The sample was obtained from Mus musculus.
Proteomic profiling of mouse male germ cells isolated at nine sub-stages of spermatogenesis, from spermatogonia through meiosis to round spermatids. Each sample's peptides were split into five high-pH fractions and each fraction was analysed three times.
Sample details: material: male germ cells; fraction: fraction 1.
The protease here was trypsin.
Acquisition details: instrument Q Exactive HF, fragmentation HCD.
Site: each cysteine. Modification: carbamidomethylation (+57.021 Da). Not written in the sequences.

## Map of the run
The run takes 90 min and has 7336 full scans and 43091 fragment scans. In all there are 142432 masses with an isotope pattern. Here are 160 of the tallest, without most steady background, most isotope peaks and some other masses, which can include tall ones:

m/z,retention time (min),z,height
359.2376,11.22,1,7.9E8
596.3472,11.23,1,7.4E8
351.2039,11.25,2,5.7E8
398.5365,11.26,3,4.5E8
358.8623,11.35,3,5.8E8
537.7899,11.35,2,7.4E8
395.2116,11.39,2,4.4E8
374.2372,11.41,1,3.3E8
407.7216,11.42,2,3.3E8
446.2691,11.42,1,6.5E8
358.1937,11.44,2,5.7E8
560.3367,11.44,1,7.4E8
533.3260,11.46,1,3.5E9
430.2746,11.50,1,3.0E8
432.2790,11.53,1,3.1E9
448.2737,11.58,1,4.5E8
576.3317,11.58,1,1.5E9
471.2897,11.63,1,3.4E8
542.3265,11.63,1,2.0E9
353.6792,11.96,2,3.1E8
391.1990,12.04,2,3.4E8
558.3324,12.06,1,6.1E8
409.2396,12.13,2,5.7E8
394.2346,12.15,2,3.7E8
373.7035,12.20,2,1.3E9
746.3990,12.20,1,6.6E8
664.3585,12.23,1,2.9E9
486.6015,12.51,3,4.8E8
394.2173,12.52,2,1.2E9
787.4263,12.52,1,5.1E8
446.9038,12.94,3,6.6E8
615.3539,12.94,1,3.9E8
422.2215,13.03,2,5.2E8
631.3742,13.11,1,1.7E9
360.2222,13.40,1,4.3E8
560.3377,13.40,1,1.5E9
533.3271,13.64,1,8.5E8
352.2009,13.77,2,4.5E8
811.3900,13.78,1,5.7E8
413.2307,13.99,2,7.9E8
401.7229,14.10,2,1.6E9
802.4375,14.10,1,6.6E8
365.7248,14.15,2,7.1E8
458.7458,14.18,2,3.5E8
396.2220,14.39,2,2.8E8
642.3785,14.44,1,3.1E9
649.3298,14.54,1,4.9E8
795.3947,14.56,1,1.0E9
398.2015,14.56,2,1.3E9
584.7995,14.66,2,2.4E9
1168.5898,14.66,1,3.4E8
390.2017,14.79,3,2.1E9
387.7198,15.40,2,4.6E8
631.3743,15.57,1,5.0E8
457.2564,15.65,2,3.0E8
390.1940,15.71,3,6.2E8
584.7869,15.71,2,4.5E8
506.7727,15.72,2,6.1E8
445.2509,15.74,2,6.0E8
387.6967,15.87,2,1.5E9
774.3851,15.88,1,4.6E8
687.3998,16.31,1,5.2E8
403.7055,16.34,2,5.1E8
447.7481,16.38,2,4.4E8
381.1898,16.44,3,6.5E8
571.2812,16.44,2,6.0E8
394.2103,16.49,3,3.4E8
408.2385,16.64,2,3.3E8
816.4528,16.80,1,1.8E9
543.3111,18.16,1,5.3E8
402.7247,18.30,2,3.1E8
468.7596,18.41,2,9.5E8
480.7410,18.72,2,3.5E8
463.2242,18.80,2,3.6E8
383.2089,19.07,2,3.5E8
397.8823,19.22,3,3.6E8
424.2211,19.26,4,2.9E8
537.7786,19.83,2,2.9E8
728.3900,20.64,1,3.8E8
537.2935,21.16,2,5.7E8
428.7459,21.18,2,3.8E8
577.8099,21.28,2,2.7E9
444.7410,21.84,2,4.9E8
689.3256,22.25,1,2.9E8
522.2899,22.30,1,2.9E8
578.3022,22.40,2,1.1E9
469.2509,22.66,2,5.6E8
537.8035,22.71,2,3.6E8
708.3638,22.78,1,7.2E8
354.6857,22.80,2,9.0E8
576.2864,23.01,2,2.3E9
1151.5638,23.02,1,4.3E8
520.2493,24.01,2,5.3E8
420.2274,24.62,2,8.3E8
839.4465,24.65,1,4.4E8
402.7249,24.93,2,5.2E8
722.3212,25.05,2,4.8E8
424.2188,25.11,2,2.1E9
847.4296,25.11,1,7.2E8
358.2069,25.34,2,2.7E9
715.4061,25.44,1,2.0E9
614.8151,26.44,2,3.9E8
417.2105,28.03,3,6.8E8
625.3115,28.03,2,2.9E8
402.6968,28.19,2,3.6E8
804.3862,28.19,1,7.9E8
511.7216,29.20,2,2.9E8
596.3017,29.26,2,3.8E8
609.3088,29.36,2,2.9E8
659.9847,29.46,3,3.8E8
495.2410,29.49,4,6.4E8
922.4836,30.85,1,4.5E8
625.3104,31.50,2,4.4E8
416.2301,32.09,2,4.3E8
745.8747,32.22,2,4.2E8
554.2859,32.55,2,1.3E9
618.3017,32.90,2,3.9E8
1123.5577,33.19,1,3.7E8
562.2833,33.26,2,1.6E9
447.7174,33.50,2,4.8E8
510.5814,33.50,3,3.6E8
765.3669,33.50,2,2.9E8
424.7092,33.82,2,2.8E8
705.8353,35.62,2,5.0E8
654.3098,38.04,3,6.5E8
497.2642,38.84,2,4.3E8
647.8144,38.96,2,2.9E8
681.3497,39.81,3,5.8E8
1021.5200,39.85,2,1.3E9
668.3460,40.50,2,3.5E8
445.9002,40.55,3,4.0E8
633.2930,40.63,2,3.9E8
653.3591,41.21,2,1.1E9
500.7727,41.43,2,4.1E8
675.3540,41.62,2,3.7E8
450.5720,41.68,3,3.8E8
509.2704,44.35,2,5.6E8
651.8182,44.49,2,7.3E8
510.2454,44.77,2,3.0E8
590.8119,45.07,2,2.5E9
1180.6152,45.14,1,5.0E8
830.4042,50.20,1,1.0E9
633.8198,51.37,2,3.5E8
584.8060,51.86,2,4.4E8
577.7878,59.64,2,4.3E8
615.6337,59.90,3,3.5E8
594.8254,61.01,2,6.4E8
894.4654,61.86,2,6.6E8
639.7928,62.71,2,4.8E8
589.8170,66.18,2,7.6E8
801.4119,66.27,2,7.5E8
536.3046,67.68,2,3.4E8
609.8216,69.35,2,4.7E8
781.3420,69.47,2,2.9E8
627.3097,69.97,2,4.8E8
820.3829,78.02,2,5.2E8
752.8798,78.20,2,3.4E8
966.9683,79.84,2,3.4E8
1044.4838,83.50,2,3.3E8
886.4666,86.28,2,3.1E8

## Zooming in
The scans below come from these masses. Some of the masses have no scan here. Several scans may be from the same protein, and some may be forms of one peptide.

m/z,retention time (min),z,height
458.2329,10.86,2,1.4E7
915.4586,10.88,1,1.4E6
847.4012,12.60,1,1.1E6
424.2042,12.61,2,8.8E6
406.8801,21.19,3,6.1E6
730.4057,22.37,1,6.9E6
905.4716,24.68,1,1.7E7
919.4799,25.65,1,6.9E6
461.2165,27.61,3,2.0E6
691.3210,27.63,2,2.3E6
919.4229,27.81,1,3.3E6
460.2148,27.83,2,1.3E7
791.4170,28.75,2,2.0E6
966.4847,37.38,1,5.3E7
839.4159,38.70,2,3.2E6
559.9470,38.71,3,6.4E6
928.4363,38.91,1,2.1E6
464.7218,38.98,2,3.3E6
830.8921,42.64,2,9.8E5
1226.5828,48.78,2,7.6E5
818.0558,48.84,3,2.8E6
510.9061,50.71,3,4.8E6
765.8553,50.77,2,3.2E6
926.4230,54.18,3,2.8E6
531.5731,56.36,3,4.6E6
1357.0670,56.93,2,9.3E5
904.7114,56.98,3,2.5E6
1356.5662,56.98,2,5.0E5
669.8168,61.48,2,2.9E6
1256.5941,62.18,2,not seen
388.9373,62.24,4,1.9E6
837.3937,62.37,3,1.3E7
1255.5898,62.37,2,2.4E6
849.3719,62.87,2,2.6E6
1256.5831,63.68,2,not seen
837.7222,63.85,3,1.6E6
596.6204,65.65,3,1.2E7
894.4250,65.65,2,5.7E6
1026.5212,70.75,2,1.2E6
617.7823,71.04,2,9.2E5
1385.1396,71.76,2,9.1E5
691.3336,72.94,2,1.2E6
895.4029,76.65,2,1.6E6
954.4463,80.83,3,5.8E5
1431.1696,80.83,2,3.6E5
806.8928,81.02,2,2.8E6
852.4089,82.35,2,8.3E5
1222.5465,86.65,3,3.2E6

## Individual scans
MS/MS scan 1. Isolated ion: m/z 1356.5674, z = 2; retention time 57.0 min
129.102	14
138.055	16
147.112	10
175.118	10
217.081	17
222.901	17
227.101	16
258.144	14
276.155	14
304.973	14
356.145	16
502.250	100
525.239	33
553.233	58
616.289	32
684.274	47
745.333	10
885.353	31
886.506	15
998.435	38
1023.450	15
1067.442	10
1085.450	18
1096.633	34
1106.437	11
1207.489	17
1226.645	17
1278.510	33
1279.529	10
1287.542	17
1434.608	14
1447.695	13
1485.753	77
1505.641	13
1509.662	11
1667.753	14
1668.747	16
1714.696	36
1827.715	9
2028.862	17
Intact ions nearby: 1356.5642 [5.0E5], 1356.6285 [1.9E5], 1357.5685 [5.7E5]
Assignments: 147.112 is y1 +K, 276.155 is y2 +E, 502.250 is y4 +PE, 616.289 is y5 +N, 745.333 is y6 +E, 1106.437 is y9 +CNS, 1207.489 is y10 +T, 1278.510 is y11 +A, 1714.696 is y15, 2028.862 is y18 +SNI, 217.081 is b2 +SE, 553.233 is b5 +AQH, 684.274 is b6 +M, 885.353 is b8 +SN, 998.435 is b9 +I, 1287.542 is b12 +SAM, 1434.608 is b13 +F, 1505.641 is b14 +A, 129.102 is y1-H2O, 258.144 is y2-H2O, 1067.442 is b10-H2O, 525.239 is a5, 227.101 is int(PE), 356.145 is int(PEE)
Leading candidate: SEAQHMSNISAMFATCNSENPEEK (prob. 99%)

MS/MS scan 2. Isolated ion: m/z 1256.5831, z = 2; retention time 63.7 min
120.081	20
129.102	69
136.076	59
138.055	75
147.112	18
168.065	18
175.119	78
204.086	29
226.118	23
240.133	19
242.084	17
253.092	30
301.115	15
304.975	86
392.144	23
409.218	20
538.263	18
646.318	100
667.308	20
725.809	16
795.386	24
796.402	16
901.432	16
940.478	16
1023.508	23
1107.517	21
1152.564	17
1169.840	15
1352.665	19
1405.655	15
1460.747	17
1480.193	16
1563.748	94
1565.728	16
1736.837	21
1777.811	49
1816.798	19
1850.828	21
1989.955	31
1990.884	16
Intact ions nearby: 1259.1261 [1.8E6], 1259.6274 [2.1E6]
Assignments: 175.119 is y1 +R, 409.218 is y3 +YA, 538.263 is y4 +E, 667.308 is y5 +E, 795.386 is y6 +K, 1023.508 is y8 +EV, 1152.564 is y9 +E, 1352.665 is y11 +SL, 1563.748 is y13 +PN, 1850.828 is y16 +DGN(deam), 301.115 is int(QDG), 120.081 is imm(F), 136.076 is imm(Y)
Leading candidate: ASFNLQDGN(deam)PNSLEEVKEEYAR via the M+1 peak (prob. 60%) / ASFN(deam)LQDGNPNSLEEVKEEYAR via the M+1 peak (prob. 15%) / ASFNLQDGNPN(deam)SLEEVKEEYAR via the M+1 peak (prob. 5%) / ASFNLQ(deam)DGNPNSLEEVKEEYAR via the M+1 peak (prob. 5%)

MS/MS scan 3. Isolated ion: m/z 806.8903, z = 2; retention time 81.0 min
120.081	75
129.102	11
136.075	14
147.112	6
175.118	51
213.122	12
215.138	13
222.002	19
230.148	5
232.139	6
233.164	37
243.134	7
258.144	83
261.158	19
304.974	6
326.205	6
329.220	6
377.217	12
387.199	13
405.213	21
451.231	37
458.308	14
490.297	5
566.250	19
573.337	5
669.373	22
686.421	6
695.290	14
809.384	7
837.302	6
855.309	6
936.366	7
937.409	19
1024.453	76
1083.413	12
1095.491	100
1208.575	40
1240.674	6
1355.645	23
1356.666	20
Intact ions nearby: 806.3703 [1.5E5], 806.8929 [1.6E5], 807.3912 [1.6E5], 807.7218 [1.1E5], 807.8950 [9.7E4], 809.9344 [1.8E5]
Assignments: 175.118 is y1 +R, 451.231 is y3 +FE, 566.250 is y4 +D, 695.290 is y5 +E, 1024.453 is y8 +SEL, 1095.491 is y9 +A, 1208.575 is y10 +L, 1355.645 is y11 +F, 258.144 is b3 +SGI, 405.213 is b4 +F, 387.199 is b4-H2O, 230.148 is a3, 377.217 is a4, 215.138 is int(EL-CO), 233.164 is int(IF-CO), 243.134 is int(EL), 261.158 is int(IF), 120.081 is imm(F)
Leading candidate: SGIFLASELEDFER (prob. 99%)

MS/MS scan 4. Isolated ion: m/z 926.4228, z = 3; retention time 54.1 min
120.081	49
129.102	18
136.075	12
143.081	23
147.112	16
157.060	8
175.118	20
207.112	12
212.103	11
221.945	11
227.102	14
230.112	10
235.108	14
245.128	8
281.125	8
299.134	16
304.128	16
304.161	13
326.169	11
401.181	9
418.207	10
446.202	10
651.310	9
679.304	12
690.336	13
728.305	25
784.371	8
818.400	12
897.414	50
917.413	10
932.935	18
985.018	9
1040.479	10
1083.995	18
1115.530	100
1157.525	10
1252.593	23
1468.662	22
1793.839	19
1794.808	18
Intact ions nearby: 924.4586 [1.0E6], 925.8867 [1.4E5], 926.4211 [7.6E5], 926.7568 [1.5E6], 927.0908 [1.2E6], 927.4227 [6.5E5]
Assignments: 175.118 is y1 +R, 304.161 is y2 +E, 690.336 is y6, 818.400 is y7 +Q, 1115.530 is y10 +PAE, 1252.593 is y11 +H, 1468.662 is y13 +SE, 784.371 is y14++ +V, 1793.839 is y16 +PE, 897.414 is y16++, 932.935 is y17++ +A, 1040.479 is y19++ +SQ, 1083.995 is y20++ +S, 1157.525 is y21++ +F, 143.081 is b2 +AA, 230.112 is b3 +S, 212.103 is b3-H2O, 299.134 is b4-H2O, 446.202 is b5-H2O, 207.112 is int(SF-CO), 227.102 is int(PE), 235.108 is int(SF), 326.169 is int(PEV), 679.304 is int(PEVSEH), 120.081 is imm(F)
Leading candidate: AASSFFSSQAPEVSEHPAEQGSLEER (prob. 99%)

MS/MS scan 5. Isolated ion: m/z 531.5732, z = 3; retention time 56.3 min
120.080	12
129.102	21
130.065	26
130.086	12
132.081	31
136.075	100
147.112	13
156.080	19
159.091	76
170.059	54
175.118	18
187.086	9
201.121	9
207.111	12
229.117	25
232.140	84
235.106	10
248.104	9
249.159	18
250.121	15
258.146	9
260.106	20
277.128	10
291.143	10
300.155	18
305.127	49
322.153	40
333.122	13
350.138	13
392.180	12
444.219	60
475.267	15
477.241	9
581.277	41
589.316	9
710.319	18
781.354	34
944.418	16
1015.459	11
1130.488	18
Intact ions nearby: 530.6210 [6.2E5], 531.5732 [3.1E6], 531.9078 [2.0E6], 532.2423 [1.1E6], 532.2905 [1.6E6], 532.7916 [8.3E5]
Assignments: 175.118 is y1 +R, 232.140 is y2 +G, 444.219 is y4 +PD, 581.277 is y5 +H, 291.143 is y5++, 710.319 is y6 +E, 781.354 is y7 +A, 944.418 is y8 +Y, 1015.459 is y9 +A, 1130.488 is y10 +D, 322.153 is a2, 201.121 is int(LD-CO), 207.111 is int(AY-CO), 229.117 is int(LD), 235.106 is int(AY), 300.155 is int(LDA), 392.180 is int(YLD), 136.075 is imm(Y), 159.091 is imm(W)
Leading candidate: WYLDAYAEHPDGR (prob. 99%)

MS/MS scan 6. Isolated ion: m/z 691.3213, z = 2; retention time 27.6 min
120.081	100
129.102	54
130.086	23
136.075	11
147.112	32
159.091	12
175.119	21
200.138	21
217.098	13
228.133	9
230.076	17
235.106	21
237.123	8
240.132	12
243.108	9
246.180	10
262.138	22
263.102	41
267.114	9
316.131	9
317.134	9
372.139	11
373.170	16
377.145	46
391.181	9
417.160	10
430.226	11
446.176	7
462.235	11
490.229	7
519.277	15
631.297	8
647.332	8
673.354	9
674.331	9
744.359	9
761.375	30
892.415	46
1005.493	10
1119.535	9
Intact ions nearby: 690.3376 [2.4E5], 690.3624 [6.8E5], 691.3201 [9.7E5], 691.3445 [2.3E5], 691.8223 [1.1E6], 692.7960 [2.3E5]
Assignments: 147.112 is y1 +K, 262.138 is y2 +D, 391.181 is y3 +E, 519.277 is y4 +K, 647.332 is y5 +Q, 761.375 is y6 +N, 892.415 is y7 +M, 1005.493 is y8 +L, 1119.535 is y9 +N, 263.102 is b2 +FD, 377.145 is b3 +N, 490.229 is b4 +L, 129.102 is y1-H2O, 130.086 is y1-NH3, 373.170 is y3-H2O, 235.106 is a2, 462.235 is a4, 200.138 is int(NL-CO), 228.133 is int(NL), 230.076 is int(DN), 243.108 is int(NQ), 120.081 is imm(F)
Leading candidate: FDNLMNQKEDK (prob. 99%)

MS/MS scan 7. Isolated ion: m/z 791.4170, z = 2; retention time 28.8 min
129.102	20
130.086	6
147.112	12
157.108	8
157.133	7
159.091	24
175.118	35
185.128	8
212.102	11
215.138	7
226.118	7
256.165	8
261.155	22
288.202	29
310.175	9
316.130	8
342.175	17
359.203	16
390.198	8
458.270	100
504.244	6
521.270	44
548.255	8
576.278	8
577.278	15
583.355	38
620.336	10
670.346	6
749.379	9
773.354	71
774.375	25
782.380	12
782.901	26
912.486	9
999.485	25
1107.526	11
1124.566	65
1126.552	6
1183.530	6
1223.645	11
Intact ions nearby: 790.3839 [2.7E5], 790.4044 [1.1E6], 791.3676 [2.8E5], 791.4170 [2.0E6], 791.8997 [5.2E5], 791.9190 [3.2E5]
Assignments: 175.118 is y1 +R, 359.203 is y3 +PS, 458.270 is y4 +V, 670.346 is y6 +PD, 999.485 is y9 +NTN, 583.355 is b5, 912.486 is b8 +NTN, 1124.566 is b10 +PD, 157.108 is y1-H2O, 342.175 is y3-NH3, 782.901 is prec-NH3++, 212.102 is int(NP)
Leading candidate: RVVIDNTNPDVPSR (prob. 90%)

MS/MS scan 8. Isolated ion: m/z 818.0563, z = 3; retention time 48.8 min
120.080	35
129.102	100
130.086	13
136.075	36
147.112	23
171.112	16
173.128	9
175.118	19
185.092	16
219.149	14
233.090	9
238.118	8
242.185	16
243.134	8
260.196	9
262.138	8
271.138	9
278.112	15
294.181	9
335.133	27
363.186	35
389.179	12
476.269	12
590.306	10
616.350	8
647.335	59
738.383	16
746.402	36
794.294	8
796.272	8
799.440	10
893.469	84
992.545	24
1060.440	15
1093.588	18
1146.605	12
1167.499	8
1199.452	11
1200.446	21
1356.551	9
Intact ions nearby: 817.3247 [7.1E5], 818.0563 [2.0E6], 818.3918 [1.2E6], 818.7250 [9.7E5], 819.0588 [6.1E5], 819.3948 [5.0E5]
Assignments: 147.112 is y1 +K, 363.186 is y3 +SE, 476.269 is y4 +I, 590.306 is y5 +N, 647.335 is y6 +G, 746.402 is y7 +V, 893.469 is y8 +F, 992.545 is y9 +V, 1093.588 is y10 +T, 242.185 is b2 +LK, 1060.440 is b9, 129.102 is y1-H2O, 130.086 is y1-NH3, 271.138 is int(VGN), 120.080 is imm(F)
Leading candidate: LKENDENCGPTTTVFVGNISEK (prob. 99%)

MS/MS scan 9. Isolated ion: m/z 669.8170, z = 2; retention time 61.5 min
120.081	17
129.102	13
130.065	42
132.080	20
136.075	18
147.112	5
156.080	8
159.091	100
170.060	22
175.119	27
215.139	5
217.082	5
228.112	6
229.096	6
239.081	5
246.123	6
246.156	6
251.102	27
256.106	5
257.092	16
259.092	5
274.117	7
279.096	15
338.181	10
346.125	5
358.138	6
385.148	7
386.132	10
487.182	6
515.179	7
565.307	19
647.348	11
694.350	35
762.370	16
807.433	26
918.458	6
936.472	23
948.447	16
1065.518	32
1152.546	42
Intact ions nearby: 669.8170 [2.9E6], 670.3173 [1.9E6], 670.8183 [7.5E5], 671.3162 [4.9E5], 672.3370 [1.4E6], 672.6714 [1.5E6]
Assignments: 175.119 is y1 +R, 338.181 is y2 +Y, 565.307 is y4 +NL, 694.350 is y5 +E, 807.433 is y6 +I, 936.472 is y7 +E, 1065.518 is y8 +E, 1152.546 is y9 +S, 274.117 is b2 +WS, 918.458 is y7-H2O, 256.106 is b2-H2O, 385.148 is b3-H2O, 246.123 is a2, 217.082 is int(SE), 259.092 is int(EE), 346.125 is int(SEE), 136.075 is imm(Y), 159.091 is imm(W)
Leading candidate: WSEEIENLYR (prob. 99%)

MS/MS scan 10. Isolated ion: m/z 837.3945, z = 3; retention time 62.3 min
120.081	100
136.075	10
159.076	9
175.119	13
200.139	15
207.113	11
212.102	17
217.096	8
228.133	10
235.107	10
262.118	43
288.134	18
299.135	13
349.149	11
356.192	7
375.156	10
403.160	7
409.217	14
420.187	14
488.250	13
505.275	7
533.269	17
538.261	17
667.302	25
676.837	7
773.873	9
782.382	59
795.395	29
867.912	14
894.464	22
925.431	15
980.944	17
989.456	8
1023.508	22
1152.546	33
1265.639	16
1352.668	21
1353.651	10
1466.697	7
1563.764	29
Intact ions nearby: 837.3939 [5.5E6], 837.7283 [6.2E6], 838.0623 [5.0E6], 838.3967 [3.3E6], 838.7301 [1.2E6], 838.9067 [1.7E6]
Assignments: 175.119 is y1 +R, 409.217 is y3 +YA, 538.261 is y4 +E, 667.302 is y5 +E, 795.395 is y6 +K, 894.464 is y7 +V, 1023.508 is y8 +E, 1152.546 is y9 +E, 1265.639 is y10 +L, 1352.668 is y11 +S, 676.837 is y11++, 1466.697 is y12 +N, 1563.764 is y13 +P, 782.382 is y13++, 867.912 is y15++ +GN, 925.431 is y16++ +D, 989.456 is y17++ +Q, 159.076 is b2 +AS, 420.187 is b4 +FN, 533.269 is b5 +L, 773.873 is y13-NH3++, 980.944 is y17-NH3++, 288.134 is b3-H2O, 403.160 is b4-NH3, 505.275 is a5, 200.139 is int(NL-CO), 207.113 is int(SF-CO), 212.102 is int(NP), 217.096 is int(SF-H2O), 228.133 is int(NL), 235.107 is int(SF), 262.118 is int(FN), 299.135 is int(PNS), 349.149 is int(SFN), 356.192 is int(NLQ), 120.081 is imm(F), 136.075 is imm(Y)
Leading candidate: ASFNLQDGNPNSLEEVKEEYAR (prob. 99%)

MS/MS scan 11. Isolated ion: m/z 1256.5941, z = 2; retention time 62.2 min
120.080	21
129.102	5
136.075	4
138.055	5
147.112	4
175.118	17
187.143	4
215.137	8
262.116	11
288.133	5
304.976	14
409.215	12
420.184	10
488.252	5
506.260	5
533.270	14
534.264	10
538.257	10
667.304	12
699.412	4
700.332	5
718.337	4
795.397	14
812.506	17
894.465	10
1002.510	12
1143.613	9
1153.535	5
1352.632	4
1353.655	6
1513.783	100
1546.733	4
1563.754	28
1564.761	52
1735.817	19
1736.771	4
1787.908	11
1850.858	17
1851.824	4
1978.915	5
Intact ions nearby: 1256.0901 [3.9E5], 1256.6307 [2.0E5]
Assignments: 175.118 is y1 +R, 409.215 is y3 +YA, 538.257 is y4 +E, 667.304 is y5 +E, 795.397 is y6 +K, 894.465 is y7 +V, 1563.754 is y13, 420.184 is b4, 533.270 is b5 +L, 1546.733 is y13-NH3, 288.133 is b3-H2O, 120.080 is imm(F), 136.075 is imm(Y), 1564.761 is y13 iso1
Leading candidate: ASFNLQDGNPNSLEEVKEEYAR via the M+2 peak (prob. 40%) / ASFNLQDGN(deam)PNSLEEVKEEYAR via the M+1 peak (prob. 40%) / ASFNLQDGNPN(deam)SLEEVKEEYAR via the M+1 peak (prob. 10%)
Either deamidation, or the instrument picked a heavier isotope.

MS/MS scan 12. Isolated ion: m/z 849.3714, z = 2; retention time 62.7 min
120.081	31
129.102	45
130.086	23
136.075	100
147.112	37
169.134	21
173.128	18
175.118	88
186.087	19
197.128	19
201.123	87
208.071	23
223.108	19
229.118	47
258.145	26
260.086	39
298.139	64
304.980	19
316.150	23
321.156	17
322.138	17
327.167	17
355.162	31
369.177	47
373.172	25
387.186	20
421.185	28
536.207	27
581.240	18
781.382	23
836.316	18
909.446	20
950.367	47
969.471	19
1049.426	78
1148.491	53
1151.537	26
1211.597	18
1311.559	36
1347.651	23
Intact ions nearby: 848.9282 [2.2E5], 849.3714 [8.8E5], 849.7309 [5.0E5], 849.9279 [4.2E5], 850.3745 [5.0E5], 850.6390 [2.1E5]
Assignments: 175.118 is y1 +R, 421.185 is y3 +MD, 536.207 is y4 +D, 836.316 is y7 +NAD, 950.367 is y8 +N, 1049.426 is y9 +V, 1148.491 is y10 +V, 1311.559 is y11 +Y, 229.118 is b2 +DL, 316.150 is b3 +S, 387.186 is b4 +A, 298.139 is b3-H2O, 369.177 is b4-H2O, 201.123 is a2, 186.087 is int(NA), 322.138 is int(SAY), 136.075 is imm(Y)
Leading candidate: DLSAYVVNNADDMDR (prob. 99%)

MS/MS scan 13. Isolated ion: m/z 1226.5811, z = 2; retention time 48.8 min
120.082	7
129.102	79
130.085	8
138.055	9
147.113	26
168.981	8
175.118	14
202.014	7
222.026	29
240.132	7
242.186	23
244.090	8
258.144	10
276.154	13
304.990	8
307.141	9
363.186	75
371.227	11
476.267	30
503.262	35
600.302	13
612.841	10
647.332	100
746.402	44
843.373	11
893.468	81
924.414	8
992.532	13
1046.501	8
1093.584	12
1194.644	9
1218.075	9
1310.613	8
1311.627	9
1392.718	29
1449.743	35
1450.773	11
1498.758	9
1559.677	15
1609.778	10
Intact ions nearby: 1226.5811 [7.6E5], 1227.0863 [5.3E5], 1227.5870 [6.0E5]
Same neutral mass as scan 8, at another charge and at about the same time. Shared peaks include scan 8's y1, y3, y4, y6, y7, y8, y9 and y10.
Assignments: 147.113 is y1 +K, 276.154 is y2 +E, 363.186 is y3 +S, 476.267 is y4 +I, 647.332 is y6 +GN, 746.402 is y7 +V, 893.468 is y8 +F, 992.532 is y9 +V, 1093.584 is y10 +T, 1194.644 is y11 +T, 1392.718 is y13 +PT, 1449.743 is y14 +G, 1609.778 is y15 +C, 242.186 is b2 +LK, 371.227 is b3 +E, 600.302 is b5 +ND, 843.373 is b7 +EN, 1559.677 is b14, 129.102 is y1-H2O, 130.085 is y1-NH3, 258.144 is y2-H2O, 1218.075 is prec-NH3++, 244.090 is int(EN), 120.082 is imm(F)
Leading candidate: LKENDENCGPTTTVFVGNISEK (prob. 99%)

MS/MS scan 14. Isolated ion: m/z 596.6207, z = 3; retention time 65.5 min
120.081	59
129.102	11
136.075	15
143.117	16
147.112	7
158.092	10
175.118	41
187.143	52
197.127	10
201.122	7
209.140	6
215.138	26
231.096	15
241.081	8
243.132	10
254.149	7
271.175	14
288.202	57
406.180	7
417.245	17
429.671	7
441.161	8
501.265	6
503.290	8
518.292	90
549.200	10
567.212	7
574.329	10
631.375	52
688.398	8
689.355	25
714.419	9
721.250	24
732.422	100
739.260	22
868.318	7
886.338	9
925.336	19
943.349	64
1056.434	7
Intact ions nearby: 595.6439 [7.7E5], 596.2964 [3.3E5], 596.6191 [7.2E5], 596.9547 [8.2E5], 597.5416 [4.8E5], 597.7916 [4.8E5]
Assignments: 175.118 is y1 +R, 288.202 is y2 +L, 417.245 is y3 +E, 518.292 is y4 +T, 631.375 is y5 +L, 732.422 is y6 +T, 567.212 is b5, 739.260 is b7 +GD, 943.349 is b9 +FG, 1056.434 is b10 +I, 158.092 is y1-NH3, 271.175 is y2-NH3, 501.265 is y4-NH3, 714.419 is y6-H2O, 549.200 is b5-H2O, 721.250 is b7-H2O, 868.318 is b8-H2O, 925.336 is b9-H2O, 187.143 is int(IT-CO), 197.127 is int(IT-H2O), 215.138 is int(IT), 231.096 is int(TE), 243.132 is int(EL), 120.081 is imm(F)
Leading candidate: EANHDGDFGITLTELR (prob. 99%)

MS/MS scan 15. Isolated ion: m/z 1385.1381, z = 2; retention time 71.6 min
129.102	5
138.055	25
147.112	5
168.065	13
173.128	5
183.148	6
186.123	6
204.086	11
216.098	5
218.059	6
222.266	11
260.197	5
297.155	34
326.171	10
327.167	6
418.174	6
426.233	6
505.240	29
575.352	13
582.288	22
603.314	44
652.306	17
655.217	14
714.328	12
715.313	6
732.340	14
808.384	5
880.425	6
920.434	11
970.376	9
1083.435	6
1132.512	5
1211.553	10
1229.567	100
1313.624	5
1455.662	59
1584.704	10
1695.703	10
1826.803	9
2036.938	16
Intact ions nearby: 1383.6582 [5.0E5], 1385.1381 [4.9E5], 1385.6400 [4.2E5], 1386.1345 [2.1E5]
Assignments: 147.112 is y1 +K, 260.197 is y2 +L, 575.352 is y5 +AML, 920.434 is y8 +DDD, 1132.512 is y10 +PD, 1229.567 is y11 +P, 1455.662 is y13 +PE, 1584.704 is y14 +E, 1826.803 is y16 +NQ, 2036.938 is y18 +PL, 418.174 is b4, 129.102 is y1-H2O, 1211.553 is y11-H2O, 714.328 is b7-H2O, 173.128 is a2, 216.098 is int(NT), 218.059 is int(GC), 426.233 is int(NTPL), 582.288 is int(PLNQE), 655.217 is int(PPDDDD)
Leading candidate: SLGCVNTPLNQEPEPPDDDDAMLLK via the M+1 peak (prob. 90%)

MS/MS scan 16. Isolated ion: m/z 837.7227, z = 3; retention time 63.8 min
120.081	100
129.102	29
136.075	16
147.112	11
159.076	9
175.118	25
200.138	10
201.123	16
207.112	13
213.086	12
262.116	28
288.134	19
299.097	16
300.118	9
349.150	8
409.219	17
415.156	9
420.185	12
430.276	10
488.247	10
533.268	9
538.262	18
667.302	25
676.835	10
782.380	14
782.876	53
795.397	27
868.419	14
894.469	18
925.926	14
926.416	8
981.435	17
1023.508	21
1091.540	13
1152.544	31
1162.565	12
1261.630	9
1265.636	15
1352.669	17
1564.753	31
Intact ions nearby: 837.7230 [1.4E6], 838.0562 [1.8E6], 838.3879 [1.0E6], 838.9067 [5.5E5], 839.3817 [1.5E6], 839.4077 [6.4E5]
Against scan 10, this peptide measures about 0.98 Da heavier. Shared peaks include scan 10's y5, y6, y7, y8, y9, y10, y11 and y11++. Shifted by that mass, divided by the ion's charge: that scan's y13 to 1564.753, y13++ to 782.876, y15++ to 868.419, y16++ to 925.926.
Assignments: 175.118 is y1 +R, 409.219 is y3 +YA, 538.262 is y4 +E, 667.302 is y5 +E, 795.397 is y6 +K, 894.469 is y7 +V, 1023.508 is y8 +E, 1152.544 is y9 +E, 1265.636 is y10 +L, 1352.669 is y11 +S, 676.835 is y11++, 1564.753 is y13 +PN(deam), 782.876 is y13++, 868.419 is y15++ +GN, 925.926 is y16++ +D, 159.076 is b2 +AS, 420.185 is b4 +FN, 533.268 is b5 +L, 981.435 is y17-NH3++, 288.134 is b3-H2O, 201.123 is int(SL), 213.086 is int(PN(deam)), 262.116 is int(FN), 300.118 is int(PN(deam)S), 349.150 is int(SFN), 415.156 is int(QDGN), 120.081 is imm(F), 136.075 is imm(Y)
Leading candidate: ASFNLQDGNPN(deam)SLEEVKEEYAR (prob. 95%)

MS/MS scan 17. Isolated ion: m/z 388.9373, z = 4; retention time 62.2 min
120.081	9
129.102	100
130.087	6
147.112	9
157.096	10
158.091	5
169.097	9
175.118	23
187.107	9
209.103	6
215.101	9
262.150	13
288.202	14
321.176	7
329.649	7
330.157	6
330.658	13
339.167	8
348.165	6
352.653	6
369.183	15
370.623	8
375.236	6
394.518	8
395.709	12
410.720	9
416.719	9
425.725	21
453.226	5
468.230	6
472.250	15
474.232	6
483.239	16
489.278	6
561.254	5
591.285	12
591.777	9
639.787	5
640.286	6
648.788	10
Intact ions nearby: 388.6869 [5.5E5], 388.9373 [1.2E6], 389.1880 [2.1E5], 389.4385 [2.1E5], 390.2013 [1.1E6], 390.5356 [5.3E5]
Assignments: 147.112 is y1 +K, 262.150 is y4++ +FTQ, 468.230 is y8++, 129.102 is y1-H2O, 130.087 is y1-NH3, 120.081 is imm(F)
Leading candidate: TISANMAPDEFTQK (prob. 60%)

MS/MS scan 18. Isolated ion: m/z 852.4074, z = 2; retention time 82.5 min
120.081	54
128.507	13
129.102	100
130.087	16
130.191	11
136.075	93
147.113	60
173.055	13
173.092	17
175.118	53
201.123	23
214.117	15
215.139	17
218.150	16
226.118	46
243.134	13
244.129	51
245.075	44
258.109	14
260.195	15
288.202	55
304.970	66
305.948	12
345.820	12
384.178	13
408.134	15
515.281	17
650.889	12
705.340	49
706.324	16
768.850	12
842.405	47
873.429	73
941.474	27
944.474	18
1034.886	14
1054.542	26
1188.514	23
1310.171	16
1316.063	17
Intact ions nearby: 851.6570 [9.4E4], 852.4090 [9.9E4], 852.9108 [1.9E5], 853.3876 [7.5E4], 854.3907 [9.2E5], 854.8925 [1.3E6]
Assignments: 175.118 is y1 +R, 288.202 is y2 +L, 842.405 is y6, 941.474 is y7 +V, 1054.542 is y8 +L, 245.075 is b2 +ED, 408.134 is b3 +Y, 120.081 is imm(F), 136.075 is imm(Y)
Leading candidate: EDYELLVYEFDLR (prob. 90%)

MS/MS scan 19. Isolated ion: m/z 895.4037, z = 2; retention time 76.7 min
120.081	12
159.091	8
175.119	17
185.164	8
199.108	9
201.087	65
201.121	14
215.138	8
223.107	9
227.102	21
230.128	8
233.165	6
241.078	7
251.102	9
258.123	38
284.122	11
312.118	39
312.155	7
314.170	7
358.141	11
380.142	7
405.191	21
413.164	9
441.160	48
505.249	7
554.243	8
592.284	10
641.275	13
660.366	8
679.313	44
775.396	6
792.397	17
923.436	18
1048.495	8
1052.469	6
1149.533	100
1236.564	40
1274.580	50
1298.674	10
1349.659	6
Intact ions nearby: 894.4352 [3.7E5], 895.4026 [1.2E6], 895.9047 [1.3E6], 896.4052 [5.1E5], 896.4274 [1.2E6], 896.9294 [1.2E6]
Assignments: 175.119 is y1 +R, 505.249 is y4 +GSW, 592.284 is y5 +S, 679.313 is y6 +S, 792.397 is y7 +I, 923.436 is y8 +M, 1052.469 is y9 +E, 1149.533 is y10 +P, 1236.564 is y11 +S, 1349.659 is y12 +L, 241.078 is b2 +(pyro)-QE, 312.118 is b3 +A, 441.160 is b4 +E, 554.243 is b5 +L, 641.275 is b6 +S, 284.122 is a3, 413.164 is a4, 199.108 is int(PE-CO), 201.087 is int(EA), 201.121 is int(LS), 227.102 is int(PE), 314.170 is int(AEL), 358.141 is int(PEM), 159.091 is imm(W)
Leading candidate: (pyro)-QEAELSPEMISSGSWR (prob. 99%)

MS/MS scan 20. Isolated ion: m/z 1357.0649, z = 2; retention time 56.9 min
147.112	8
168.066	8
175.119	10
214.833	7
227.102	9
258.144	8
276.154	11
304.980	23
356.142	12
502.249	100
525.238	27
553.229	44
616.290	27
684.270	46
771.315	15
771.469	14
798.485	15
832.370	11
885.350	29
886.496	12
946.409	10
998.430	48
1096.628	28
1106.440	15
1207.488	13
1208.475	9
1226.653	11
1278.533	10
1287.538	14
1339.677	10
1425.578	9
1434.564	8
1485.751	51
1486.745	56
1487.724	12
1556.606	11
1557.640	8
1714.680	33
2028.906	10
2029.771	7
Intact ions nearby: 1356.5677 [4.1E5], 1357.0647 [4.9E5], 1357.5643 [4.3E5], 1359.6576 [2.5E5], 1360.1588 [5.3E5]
Assignments: 147.112 is y1 +K, 276.154 is y2 +E, 502.249 is y4 +PE, 616.290 is y5 +N, 832.370 is y7 +SE, 946.409 is y8 +N, 1106.440 is y9 +C, 1207.488 is y10 +T, 1278.533 is y11 +A, 1425.578 is y12 +F, 1556.606 is y13 +M, 1714.680 is y15 +SA, 553.229 is b5, 684.270 is b6 +M, 771.315 is b7 +S, 885.350 is b8 +N, 998.430 is b9 +I, 1287.538 is b12 +SAM, 258.144 is y2-H2O, 525.238 is a5, 227.102 is int(PE), 356.142 is int(PEE)
Leading candidate: SEAQHMSNISAMFATCNSENPEEK via the M+1 peak (prob. 99%)

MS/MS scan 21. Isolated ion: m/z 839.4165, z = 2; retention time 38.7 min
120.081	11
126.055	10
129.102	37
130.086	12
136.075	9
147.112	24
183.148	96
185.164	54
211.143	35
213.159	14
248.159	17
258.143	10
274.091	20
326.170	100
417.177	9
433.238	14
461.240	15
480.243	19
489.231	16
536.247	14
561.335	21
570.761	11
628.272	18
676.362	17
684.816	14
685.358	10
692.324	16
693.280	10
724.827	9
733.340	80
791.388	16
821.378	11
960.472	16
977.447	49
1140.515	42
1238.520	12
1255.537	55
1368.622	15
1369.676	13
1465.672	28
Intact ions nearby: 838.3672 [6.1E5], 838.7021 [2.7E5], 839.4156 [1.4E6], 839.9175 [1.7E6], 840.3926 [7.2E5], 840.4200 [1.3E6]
Assignments: 147.112 is y1 +K, 248.159 is y2 +T, 433.238 is y4 +NA, 561.335 is y5 +K, 676.362 is y6 +D, 791.388 is y7 +D, 977.447 is y9 +GE, 489.231 is y9++, 1140.515 is y10 +Y, 570.761 is y10++, 1255.537 is y11 +D, 628.272 is y11++, 1368.622 is y12 +L, 684.816 is y12++, 1465.672 is y13 +P, 733.340 is y13++, 213.159 is b2 +LV, 129.102 is y1-H2O, 130.086 is y1-NH3, 1238.520 is y11-NH3, 724.827 is y13-NH3++, 185.164 is a2, 183.148 is int(PL-CO), 211.143 is int(PL), 326.170 is int(PLD), 136.075 is imm(Y)
Leading candidate: LVPLDYGEDDKNATK (prob. 99%)

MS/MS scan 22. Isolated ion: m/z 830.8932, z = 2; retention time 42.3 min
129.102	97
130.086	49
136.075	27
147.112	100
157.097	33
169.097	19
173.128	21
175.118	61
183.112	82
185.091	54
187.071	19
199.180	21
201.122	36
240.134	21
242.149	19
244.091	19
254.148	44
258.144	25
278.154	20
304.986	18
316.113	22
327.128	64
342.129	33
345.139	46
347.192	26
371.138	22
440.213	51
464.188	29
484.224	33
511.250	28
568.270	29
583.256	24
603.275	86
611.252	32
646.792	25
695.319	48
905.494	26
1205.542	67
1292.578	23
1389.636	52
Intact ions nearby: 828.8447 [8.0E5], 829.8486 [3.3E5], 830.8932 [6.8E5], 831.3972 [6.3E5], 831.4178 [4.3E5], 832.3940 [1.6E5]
Assignments: 147.112 is y1 +K, 278.154 is y2 +M, 1205.542 is y9, 603.275 is y9++, 1292.578 is y10 +S, 646.792 is y10++, 1389.636 is y11 +P, 695.319 is y11++, 201.122 is b2 +IS, 129.102 is y1-H2O, 130.086 is y1-NH3, 183.112 is b2-H2O, 254.148 is b3-H2O, 173.128 is a2, 157.097 is int(PS-CO), 169.097 is int(AP), 185.091 is int(PS), 240.134 is int(EK-H2O), 258.144 is int(EK)
Leading candidate: ISAPSPEEKEEWMK (prob. 90%)

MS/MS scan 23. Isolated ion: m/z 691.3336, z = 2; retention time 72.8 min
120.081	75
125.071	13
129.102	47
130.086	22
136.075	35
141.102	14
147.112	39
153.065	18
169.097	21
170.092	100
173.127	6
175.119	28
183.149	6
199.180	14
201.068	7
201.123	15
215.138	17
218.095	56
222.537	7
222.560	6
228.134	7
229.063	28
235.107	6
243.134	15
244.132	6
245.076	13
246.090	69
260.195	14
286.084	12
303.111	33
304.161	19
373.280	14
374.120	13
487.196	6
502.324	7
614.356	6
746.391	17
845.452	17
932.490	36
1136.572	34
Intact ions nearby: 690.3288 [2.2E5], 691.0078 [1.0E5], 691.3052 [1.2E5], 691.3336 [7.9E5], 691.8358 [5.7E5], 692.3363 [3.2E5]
Assignments: 147.112 is y1 +K, 260.195 is y2 +L, 373.280 is y3 +L, 502.324 is y4 +E, 746.391 is y6 +ED, 845.452 is y7 +V, 932.490 is y8 +S, 1136.572 is y10 +GF, 246.090 is b2 +NM, 303.111 is b3 +G, 129.102 is y1-H2O, 130.086 is y1-NH3, 229.063 is b2-NH3, 286.084 is b3-NH3, 218.095 is a2, 215.138 is int(EL-CO), 235.107 is int(FS), 243.134 is int(EL), 245.076 is int(ED), 374.120 is int(EDE), 120.081 is imm(F)
Leading candidate: NMGFSVEDELLK (prob. 99%)

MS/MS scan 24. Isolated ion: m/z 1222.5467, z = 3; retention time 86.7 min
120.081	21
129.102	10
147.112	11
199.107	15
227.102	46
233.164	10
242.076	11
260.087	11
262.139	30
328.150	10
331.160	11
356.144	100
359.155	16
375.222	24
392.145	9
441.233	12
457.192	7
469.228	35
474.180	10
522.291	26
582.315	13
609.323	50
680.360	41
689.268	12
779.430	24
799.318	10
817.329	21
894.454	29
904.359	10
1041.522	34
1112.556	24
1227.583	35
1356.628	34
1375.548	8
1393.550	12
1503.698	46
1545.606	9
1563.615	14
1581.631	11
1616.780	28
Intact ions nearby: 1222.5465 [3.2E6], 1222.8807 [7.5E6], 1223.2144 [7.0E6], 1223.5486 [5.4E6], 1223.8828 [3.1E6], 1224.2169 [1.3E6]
Assignments: 147.112 is y1 +K, 262.139 is y2 +D, 375.222 is y3 +L, 522.291 is y4 +F, 609.323 is y5 +S, 680.360 is y6 +A, 779.430 is y7 +V, 894.454 is y8 +D, 1041.522 is y9 +F, 1112.556 is y10 +A, 1227.583 is y11 +D, 1356.628 is y12 +E, 1503.698 is y13 +F, 1616.780 is y14 +L, 260.087 is b3 +DSG, 359.155 is b4 +V, 474.180 is b5 +D, 689.268 is b7 +SQ, 817.329 is b9 +GA, 904.359 is b10 +S, 1393.550 is b14, 1581.631 is b16 +ST, 129.102 is y1-H2O, 242.076 is b3-H2O, 799.318 is b9-H2O, 1375.548 is b14-H2O, 1563.615 is b16-H2O, 331.160 is a4, 199.107 is int(TP), 227.102 is int(PE), 328.150 is int(TPE), 356.144 is int(PEE), 392.145 is int(FED), 457.192 is int(TPEE), 469.228 is int(PEEI), 582.315 is int(PEEIL), 120.081 is imm(F)
Leading candidate: DSGVDSQGASCSLESTPEEILFEDAFDVASFLDK (prob. 99%)

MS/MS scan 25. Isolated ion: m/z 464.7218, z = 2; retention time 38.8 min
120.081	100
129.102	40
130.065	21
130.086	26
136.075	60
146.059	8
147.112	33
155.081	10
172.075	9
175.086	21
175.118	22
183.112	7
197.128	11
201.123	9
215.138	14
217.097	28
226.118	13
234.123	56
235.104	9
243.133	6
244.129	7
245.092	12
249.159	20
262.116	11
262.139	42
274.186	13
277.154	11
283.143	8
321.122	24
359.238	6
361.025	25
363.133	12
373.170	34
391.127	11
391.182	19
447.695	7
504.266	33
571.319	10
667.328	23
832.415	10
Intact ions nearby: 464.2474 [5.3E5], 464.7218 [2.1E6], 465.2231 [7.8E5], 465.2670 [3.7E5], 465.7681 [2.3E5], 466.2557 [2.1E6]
Assignments: 147.112 is y1 +K, 262.139 is y2 +D, 391.182 is y3 +E, 504.266 is y4 +L, 667.328 is y5 +Y, 262.116 is b2 +NF, 129.102 is y1-H2O, 130.086 is y1-NH3, 244.129 is y2-H2O, 373.170 is y3-H2O, 245.092 is b2-NH3, 234.123 is a2, 215.138 is int(LE-CO), 243.133 is int(LE), 249.159 is int(YL-CO), 277.154 is int(YL), 120.081 is imm(F), 136.075 is imm(Y)
Leading candidate: NFYLEDK (prob. 99%)

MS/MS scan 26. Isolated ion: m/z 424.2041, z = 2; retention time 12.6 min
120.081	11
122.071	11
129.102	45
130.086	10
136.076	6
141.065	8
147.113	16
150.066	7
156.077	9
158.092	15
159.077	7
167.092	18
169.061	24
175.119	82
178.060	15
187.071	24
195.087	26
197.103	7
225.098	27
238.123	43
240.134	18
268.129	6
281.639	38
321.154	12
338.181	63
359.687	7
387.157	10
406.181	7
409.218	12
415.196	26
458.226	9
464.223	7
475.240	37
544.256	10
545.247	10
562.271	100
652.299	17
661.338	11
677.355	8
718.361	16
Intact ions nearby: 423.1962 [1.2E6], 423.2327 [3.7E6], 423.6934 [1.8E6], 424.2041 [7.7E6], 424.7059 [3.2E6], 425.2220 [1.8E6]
Assignments: 175.119 is y1 +R, 338.181 is y2 +Y, 475.240 is y3 +H, 562.271 is y4 +S, 281.639 is y4++, 661.338 is y5 +V, 718.361 is y6 +G, 359.687 is y6++, 187.071 is b2 +EG, 158.092 is y1-NH3, 321.154 is y2-NH3, 544.256 is y4-H2O, 545.247 is y4-NH3, 169.061 is b2-H2O, 268.129 is b3-H2O, 159.077 is a2, 415.196 is prec-H2O++, 197.103 is int(SH-CO), 225.098 is int(SH), 136.076 is imm(Y)
Leading candidate: EGVSHYR (prob. 99%)

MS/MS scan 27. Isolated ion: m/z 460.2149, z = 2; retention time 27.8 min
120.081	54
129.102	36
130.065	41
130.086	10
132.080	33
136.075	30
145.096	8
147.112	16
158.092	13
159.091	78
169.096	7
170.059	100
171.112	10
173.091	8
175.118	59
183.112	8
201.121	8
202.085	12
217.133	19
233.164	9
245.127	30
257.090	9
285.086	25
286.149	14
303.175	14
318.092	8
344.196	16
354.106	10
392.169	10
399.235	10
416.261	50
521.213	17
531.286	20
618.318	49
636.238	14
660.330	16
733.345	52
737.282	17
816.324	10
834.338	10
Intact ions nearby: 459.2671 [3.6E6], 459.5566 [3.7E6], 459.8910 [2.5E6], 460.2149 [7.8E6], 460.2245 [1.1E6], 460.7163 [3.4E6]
Assignments: 175.118 is y1 +R, 303.175 is y2 +Q, 416.261 is y3 +L, 531.286 is y4 +D, 618.318 is y5 +S, 733.345 is y6 +D, 158.092 is y1-NH3, 286.149 is y2-NH3, 399.235 is y3-NH3, 318.092 is int(DSD), 159.091 is imm(W)
Leading candidate: WDSDLQR (prob. 99%)

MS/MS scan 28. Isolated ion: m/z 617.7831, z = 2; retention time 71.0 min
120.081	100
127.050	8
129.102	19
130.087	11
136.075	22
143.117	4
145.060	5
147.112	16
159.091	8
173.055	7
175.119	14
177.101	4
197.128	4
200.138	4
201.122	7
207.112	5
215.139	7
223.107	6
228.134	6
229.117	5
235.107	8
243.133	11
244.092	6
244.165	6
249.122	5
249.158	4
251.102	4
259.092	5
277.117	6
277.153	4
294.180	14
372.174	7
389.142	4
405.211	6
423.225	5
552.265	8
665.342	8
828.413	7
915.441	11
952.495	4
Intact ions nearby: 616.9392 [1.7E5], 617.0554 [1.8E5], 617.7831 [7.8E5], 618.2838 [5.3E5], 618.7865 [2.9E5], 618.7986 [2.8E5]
Assignments: 147.112 is y1 +K, 294.180 is y2 +F, 423.225 is y3 +E, 552.265 is y4 +E, 665.342 is y5 +L, 828.413 is y6 +Y, 915.441 is y7 +S, 173.055 is b2 +GD, 129.102 is y1-H2O, 130.087 is y1-NH3, 277.153 is y2-NH3, 405.211 is y3-H2O, 389.142 is b4-H2O, 145.060 is a2, 207.112 is int(FS-CO), 215.139 is int(LE-CO), 223.107 is int(SY-CO), 235.107 is int(FS), 243.133 is int(LE), 249.122 is int(EF-CO), 251.102 is int(SY), 259.092 is int(EE), 277.117 is int(EF), 372.174 is int(LEE), 120.081 is imm(F), 136.075 is imm(Y)
Leading candidate: GDFSYLEEFK (prob. 99%)

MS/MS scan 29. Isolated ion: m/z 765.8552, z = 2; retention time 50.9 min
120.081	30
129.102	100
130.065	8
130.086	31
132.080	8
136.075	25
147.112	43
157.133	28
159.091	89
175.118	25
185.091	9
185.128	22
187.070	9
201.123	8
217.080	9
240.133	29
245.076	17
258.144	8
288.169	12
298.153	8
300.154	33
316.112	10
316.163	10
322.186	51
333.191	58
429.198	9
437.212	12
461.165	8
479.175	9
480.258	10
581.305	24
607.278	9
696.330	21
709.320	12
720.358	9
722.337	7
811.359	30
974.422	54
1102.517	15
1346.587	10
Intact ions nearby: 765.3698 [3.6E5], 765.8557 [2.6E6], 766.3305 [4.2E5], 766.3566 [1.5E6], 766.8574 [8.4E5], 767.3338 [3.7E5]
Assignments: 147.112 is y1 +K, 333.191 is y2 +W, 480.258 is y3 +F, 581.305 is y4 +T, 696.330 is y5 +D, 811.359 is y6 +N(deam), 974.422 is y7 +Y, 1102.517 is y8 +K, 1346.587 is y10 +DE, 709.320 is y11++ +A, 185.128 is b2 +IA, 300.154 is b3 +D, 429.198 is b4 +E, 720.358 is b6 +KY, 129.102 is y1-H2O, 130.086 is y1-NH3, 316.163 is y2-NH3, 607.278 is y9-H2O++, 157.133 is a2, 187.070 is int(AD), 217.080 is int(DT), 240.133 is int(EK-H2O), 245.076 is int(DE), 258.144 is int(EK), 316.112 is int(ADE), 479.175 is int(N(deam)DTF), 120.081 is imm(F), 136.075 is imm(Y), 159.091 is imm(W)
Leading candidate: IADEKYN(deam)DTFWK (prob. 99%)

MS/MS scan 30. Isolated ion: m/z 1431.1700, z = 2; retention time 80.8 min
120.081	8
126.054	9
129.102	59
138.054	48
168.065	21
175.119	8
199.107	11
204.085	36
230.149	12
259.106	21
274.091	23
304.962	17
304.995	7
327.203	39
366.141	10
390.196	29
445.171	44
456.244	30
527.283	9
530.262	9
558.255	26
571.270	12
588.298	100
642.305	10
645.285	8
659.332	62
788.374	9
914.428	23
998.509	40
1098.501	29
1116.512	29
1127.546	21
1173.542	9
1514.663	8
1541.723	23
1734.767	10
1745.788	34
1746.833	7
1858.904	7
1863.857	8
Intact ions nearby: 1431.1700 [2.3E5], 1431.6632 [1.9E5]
Assignments: 390.196 is y3 +KEN, 588.298 is y5 +PT, 659.332 is y6 +A, 788.374 is y7 +E, 998.509 is y9 +PL, 1127.546 is y10 +E, 1541.723 is y14, 1745.788 is y16 +GF, 1858.904 is y17 +L, 259.106 is b2 +(pyro)-QF, 445.171 is b4 +EG, 558.255 is b5 +L, 645.285 is b6 +S, 1116.512 is b10, 1173.542 is b11 +G, 1734.767 is b16, 571.270 is y5-NH3, 642.305 is y6-NH3, 1098.501 is b10-H2O, 530.262 is a5, 199.107 is int(PT), 230.149 is int(TK), 327.203 is int(PTK), 456.244 is int(PTKE), 120.081 is imm(F)
Leading candidate: (pyro)-QFEGLSDDKLGFGLEDEPLEAPTKEN (prob. 99%)

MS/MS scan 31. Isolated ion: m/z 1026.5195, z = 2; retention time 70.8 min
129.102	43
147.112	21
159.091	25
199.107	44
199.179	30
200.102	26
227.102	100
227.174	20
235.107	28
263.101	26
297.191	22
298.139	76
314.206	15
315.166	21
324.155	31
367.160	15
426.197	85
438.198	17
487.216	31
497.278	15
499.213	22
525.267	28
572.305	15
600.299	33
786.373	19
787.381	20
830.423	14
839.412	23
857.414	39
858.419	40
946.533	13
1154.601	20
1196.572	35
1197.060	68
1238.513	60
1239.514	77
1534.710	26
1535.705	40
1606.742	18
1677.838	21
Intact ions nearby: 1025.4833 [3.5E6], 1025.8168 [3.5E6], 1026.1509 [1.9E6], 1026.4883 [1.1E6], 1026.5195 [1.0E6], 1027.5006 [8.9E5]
Assignments: no ion series assigned
Leading candidate: unknown

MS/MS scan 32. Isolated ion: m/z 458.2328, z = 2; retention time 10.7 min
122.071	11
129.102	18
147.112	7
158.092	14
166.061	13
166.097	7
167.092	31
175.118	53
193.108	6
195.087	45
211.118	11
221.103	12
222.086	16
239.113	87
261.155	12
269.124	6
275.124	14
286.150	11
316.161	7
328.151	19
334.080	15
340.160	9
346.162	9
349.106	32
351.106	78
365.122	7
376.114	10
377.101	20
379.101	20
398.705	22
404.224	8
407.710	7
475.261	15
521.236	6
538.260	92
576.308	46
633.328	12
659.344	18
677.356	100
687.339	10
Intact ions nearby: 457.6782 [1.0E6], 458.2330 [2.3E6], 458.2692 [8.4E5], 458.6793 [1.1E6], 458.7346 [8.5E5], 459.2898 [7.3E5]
Assignments: 175.118 is y1 +R, 404.224 is y4 +ASA, 475.261 is y5 +A, 576.308 is y6 +T, 677.356 is y7 +T, 407.710 is y8++ +H, 239.113 is b2 +TH, 340.160 is b3 +T, 158.092 is y1-NH3, 316.161 is y3-NH3, 659.344 is y7-H2O, 398.705 is y8-H2O++, 221.103 is b2-H2O, 211.118 is a2
Leading candidate: THTTAASAR (prob. 99%)

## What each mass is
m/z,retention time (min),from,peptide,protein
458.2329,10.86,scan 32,THTTAASAR,Farsa
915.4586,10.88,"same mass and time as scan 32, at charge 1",THTTAASAR,Farsa
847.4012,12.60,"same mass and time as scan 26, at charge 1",EGVSHYR,Pigt
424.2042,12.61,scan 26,EGVSHYR,Pigt
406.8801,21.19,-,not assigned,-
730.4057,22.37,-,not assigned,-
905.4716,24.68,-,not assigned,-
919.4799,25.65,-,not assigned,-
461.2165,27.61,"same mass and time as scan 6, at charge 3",FDNLMNQKEDK,Smc5
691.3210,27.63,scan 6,FDNLMNQKEDK,Smc5
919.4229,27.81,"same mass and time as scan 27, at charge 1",WDSDLQR,Pigt
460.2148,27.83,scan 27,WDSDLQR,Pigt
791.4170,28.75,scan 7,RVVIDNTNPDVPSR,Pnkp
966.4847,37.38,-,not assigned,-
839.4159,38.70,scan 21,LVPLDYGEDDKNATK,Rbm25
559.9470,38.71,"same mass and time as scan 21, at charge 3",LVPLDYGEDDKNATK,Rbm25
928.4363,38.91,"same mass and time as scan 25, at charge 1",NFYLEDK,Dnttip2
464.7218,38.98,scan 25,NFYLEDK,Dnttip2
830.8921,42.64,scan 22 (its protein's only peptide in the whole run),ISAPSPEEKEEWMK,Cyth3 (rests on one peptide)
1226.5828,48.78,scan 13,LKENDENCGPTTTVFVGNISEK,Rbm25
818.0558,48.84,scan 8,LKENDENCGPTTTVFVGNISEK,Rbm25
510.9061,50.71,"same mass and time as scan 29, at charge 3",IADEKYN(deam)DTFWK,Hsp90b1
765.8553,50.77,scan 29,IADEKYN(deam)DTFWK,Hsp90b1
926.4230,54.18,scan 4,AASSFFSSQAPEVSEHPAEQGSLEER,Spg11
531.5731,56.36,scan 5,WYLDAYAEHPDGR,Ncaph2
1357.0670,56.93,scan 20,SEAQHMSNISAMFATCNSENPEEK via the M+1 peak,Stra8
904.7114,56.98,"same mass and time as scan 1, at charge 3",SEAQHMSNISAMFATCNSENPEEK,Stra8
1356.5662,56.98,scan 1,SEAQHMSNISAMFATCNSENPEEK,Stra8
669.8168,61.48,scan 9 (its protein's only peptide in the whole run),WSEEIENLYR,Meig1 (rests on one peptide)
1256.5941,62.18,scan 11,ASFNLQDGNPNSLEEVKEEYAR via the M+2 peak (uncertain),Stra8
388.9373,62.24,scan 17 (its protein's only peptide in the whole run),TISANMAPDEFTQK (uncertain),"Epas1, if the peptide is right (rests on one peptide)"
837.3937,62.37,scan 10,ASFNLQDGNPNSLEEVKEEYAR,Stra8
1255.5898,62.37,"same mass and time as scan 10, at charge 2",ASFNLQDGNPNSLEEVKEEYAR,Stra8
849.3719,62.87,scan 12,DLSAYVVNNADDMDR,Kif3a
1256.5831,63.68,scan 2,ASFNLQDGN(deam)PNSLEEVKEEYAR via the M+1 peak (uncertain),Stra8
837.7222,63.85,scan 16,ASFNLQDGNPN(deam)SLEEVKEEYAR,Stra8
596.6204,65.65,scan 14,EANHDGDFGITLTELR,Atp2b1
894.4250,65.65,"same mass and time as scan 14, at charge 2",EANHDGDFGITLTELR,Atp2b1
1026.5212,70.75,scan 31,not assigned,-
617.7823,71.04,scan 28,GDFSYLEEFK,Spg11
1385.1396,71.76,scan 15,SLGCVNTPLNQEPEPPDDDDAMLLK via the M+1 peak,Stra8
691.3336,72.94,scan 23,NMGFSVEDELLK,Spg11
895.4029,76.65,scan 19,(pyro)-QEAELSPEMISSGSWR,Farsa
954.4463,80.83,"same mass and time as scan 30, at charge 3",(pyro)-QFEGLSDDKLGFGLEDEPLEAPTKEN,Erlin2
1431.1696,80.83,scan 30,(pyro)-QFEGLSDDKLGFGLEDEPLEAPTKEN,Erlin2
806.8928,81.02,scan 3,SGIFLASELEDFER,Spg11
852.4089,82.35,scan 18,EDYELLVYEFDLR,Spg11
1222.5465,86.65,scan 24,DSGVDSQGASCSLESTPEEILFEDAFDVASFLDK,Stra8

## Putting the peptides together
- Scans 1, 2, 10, 11, 15, 16, 20 and 24: 4 peptides of Stimulated by retinoic acid gene 8 protein (Stra8, P70278). These scans cover residues 90-111, 291-348 and 361-385 of its 393 residues.
- Scans 3, 4, 18, 23 and 28: 5 peptides of Spatacsin (Spg11, Q3UHA3). These scans cover residues 105-117, 740-751, 938-951, 1733-1758 and 2346-2355 of its 2430 residues.
- Scans 8, 13 and 21: 2 peptides of RNA-binding protein 25 (Rbm25, B2RY56). These scans cover residues 76-97 and 707-721 of its 838 residues.
- Scans 19 and 32: 2 peptides of Phenylalanine--tRNA ligase alpha subunit (Farsa, Q8C0C7). These scans cover residues 188-203 and 326-334 of its 508 residues.
- Scans 26 and 27: 2 peptides of GPI-anchor transamidase component PIGT (Pigt, Q8BXQ2). These scans cover residues 58-71 of its 582 residues.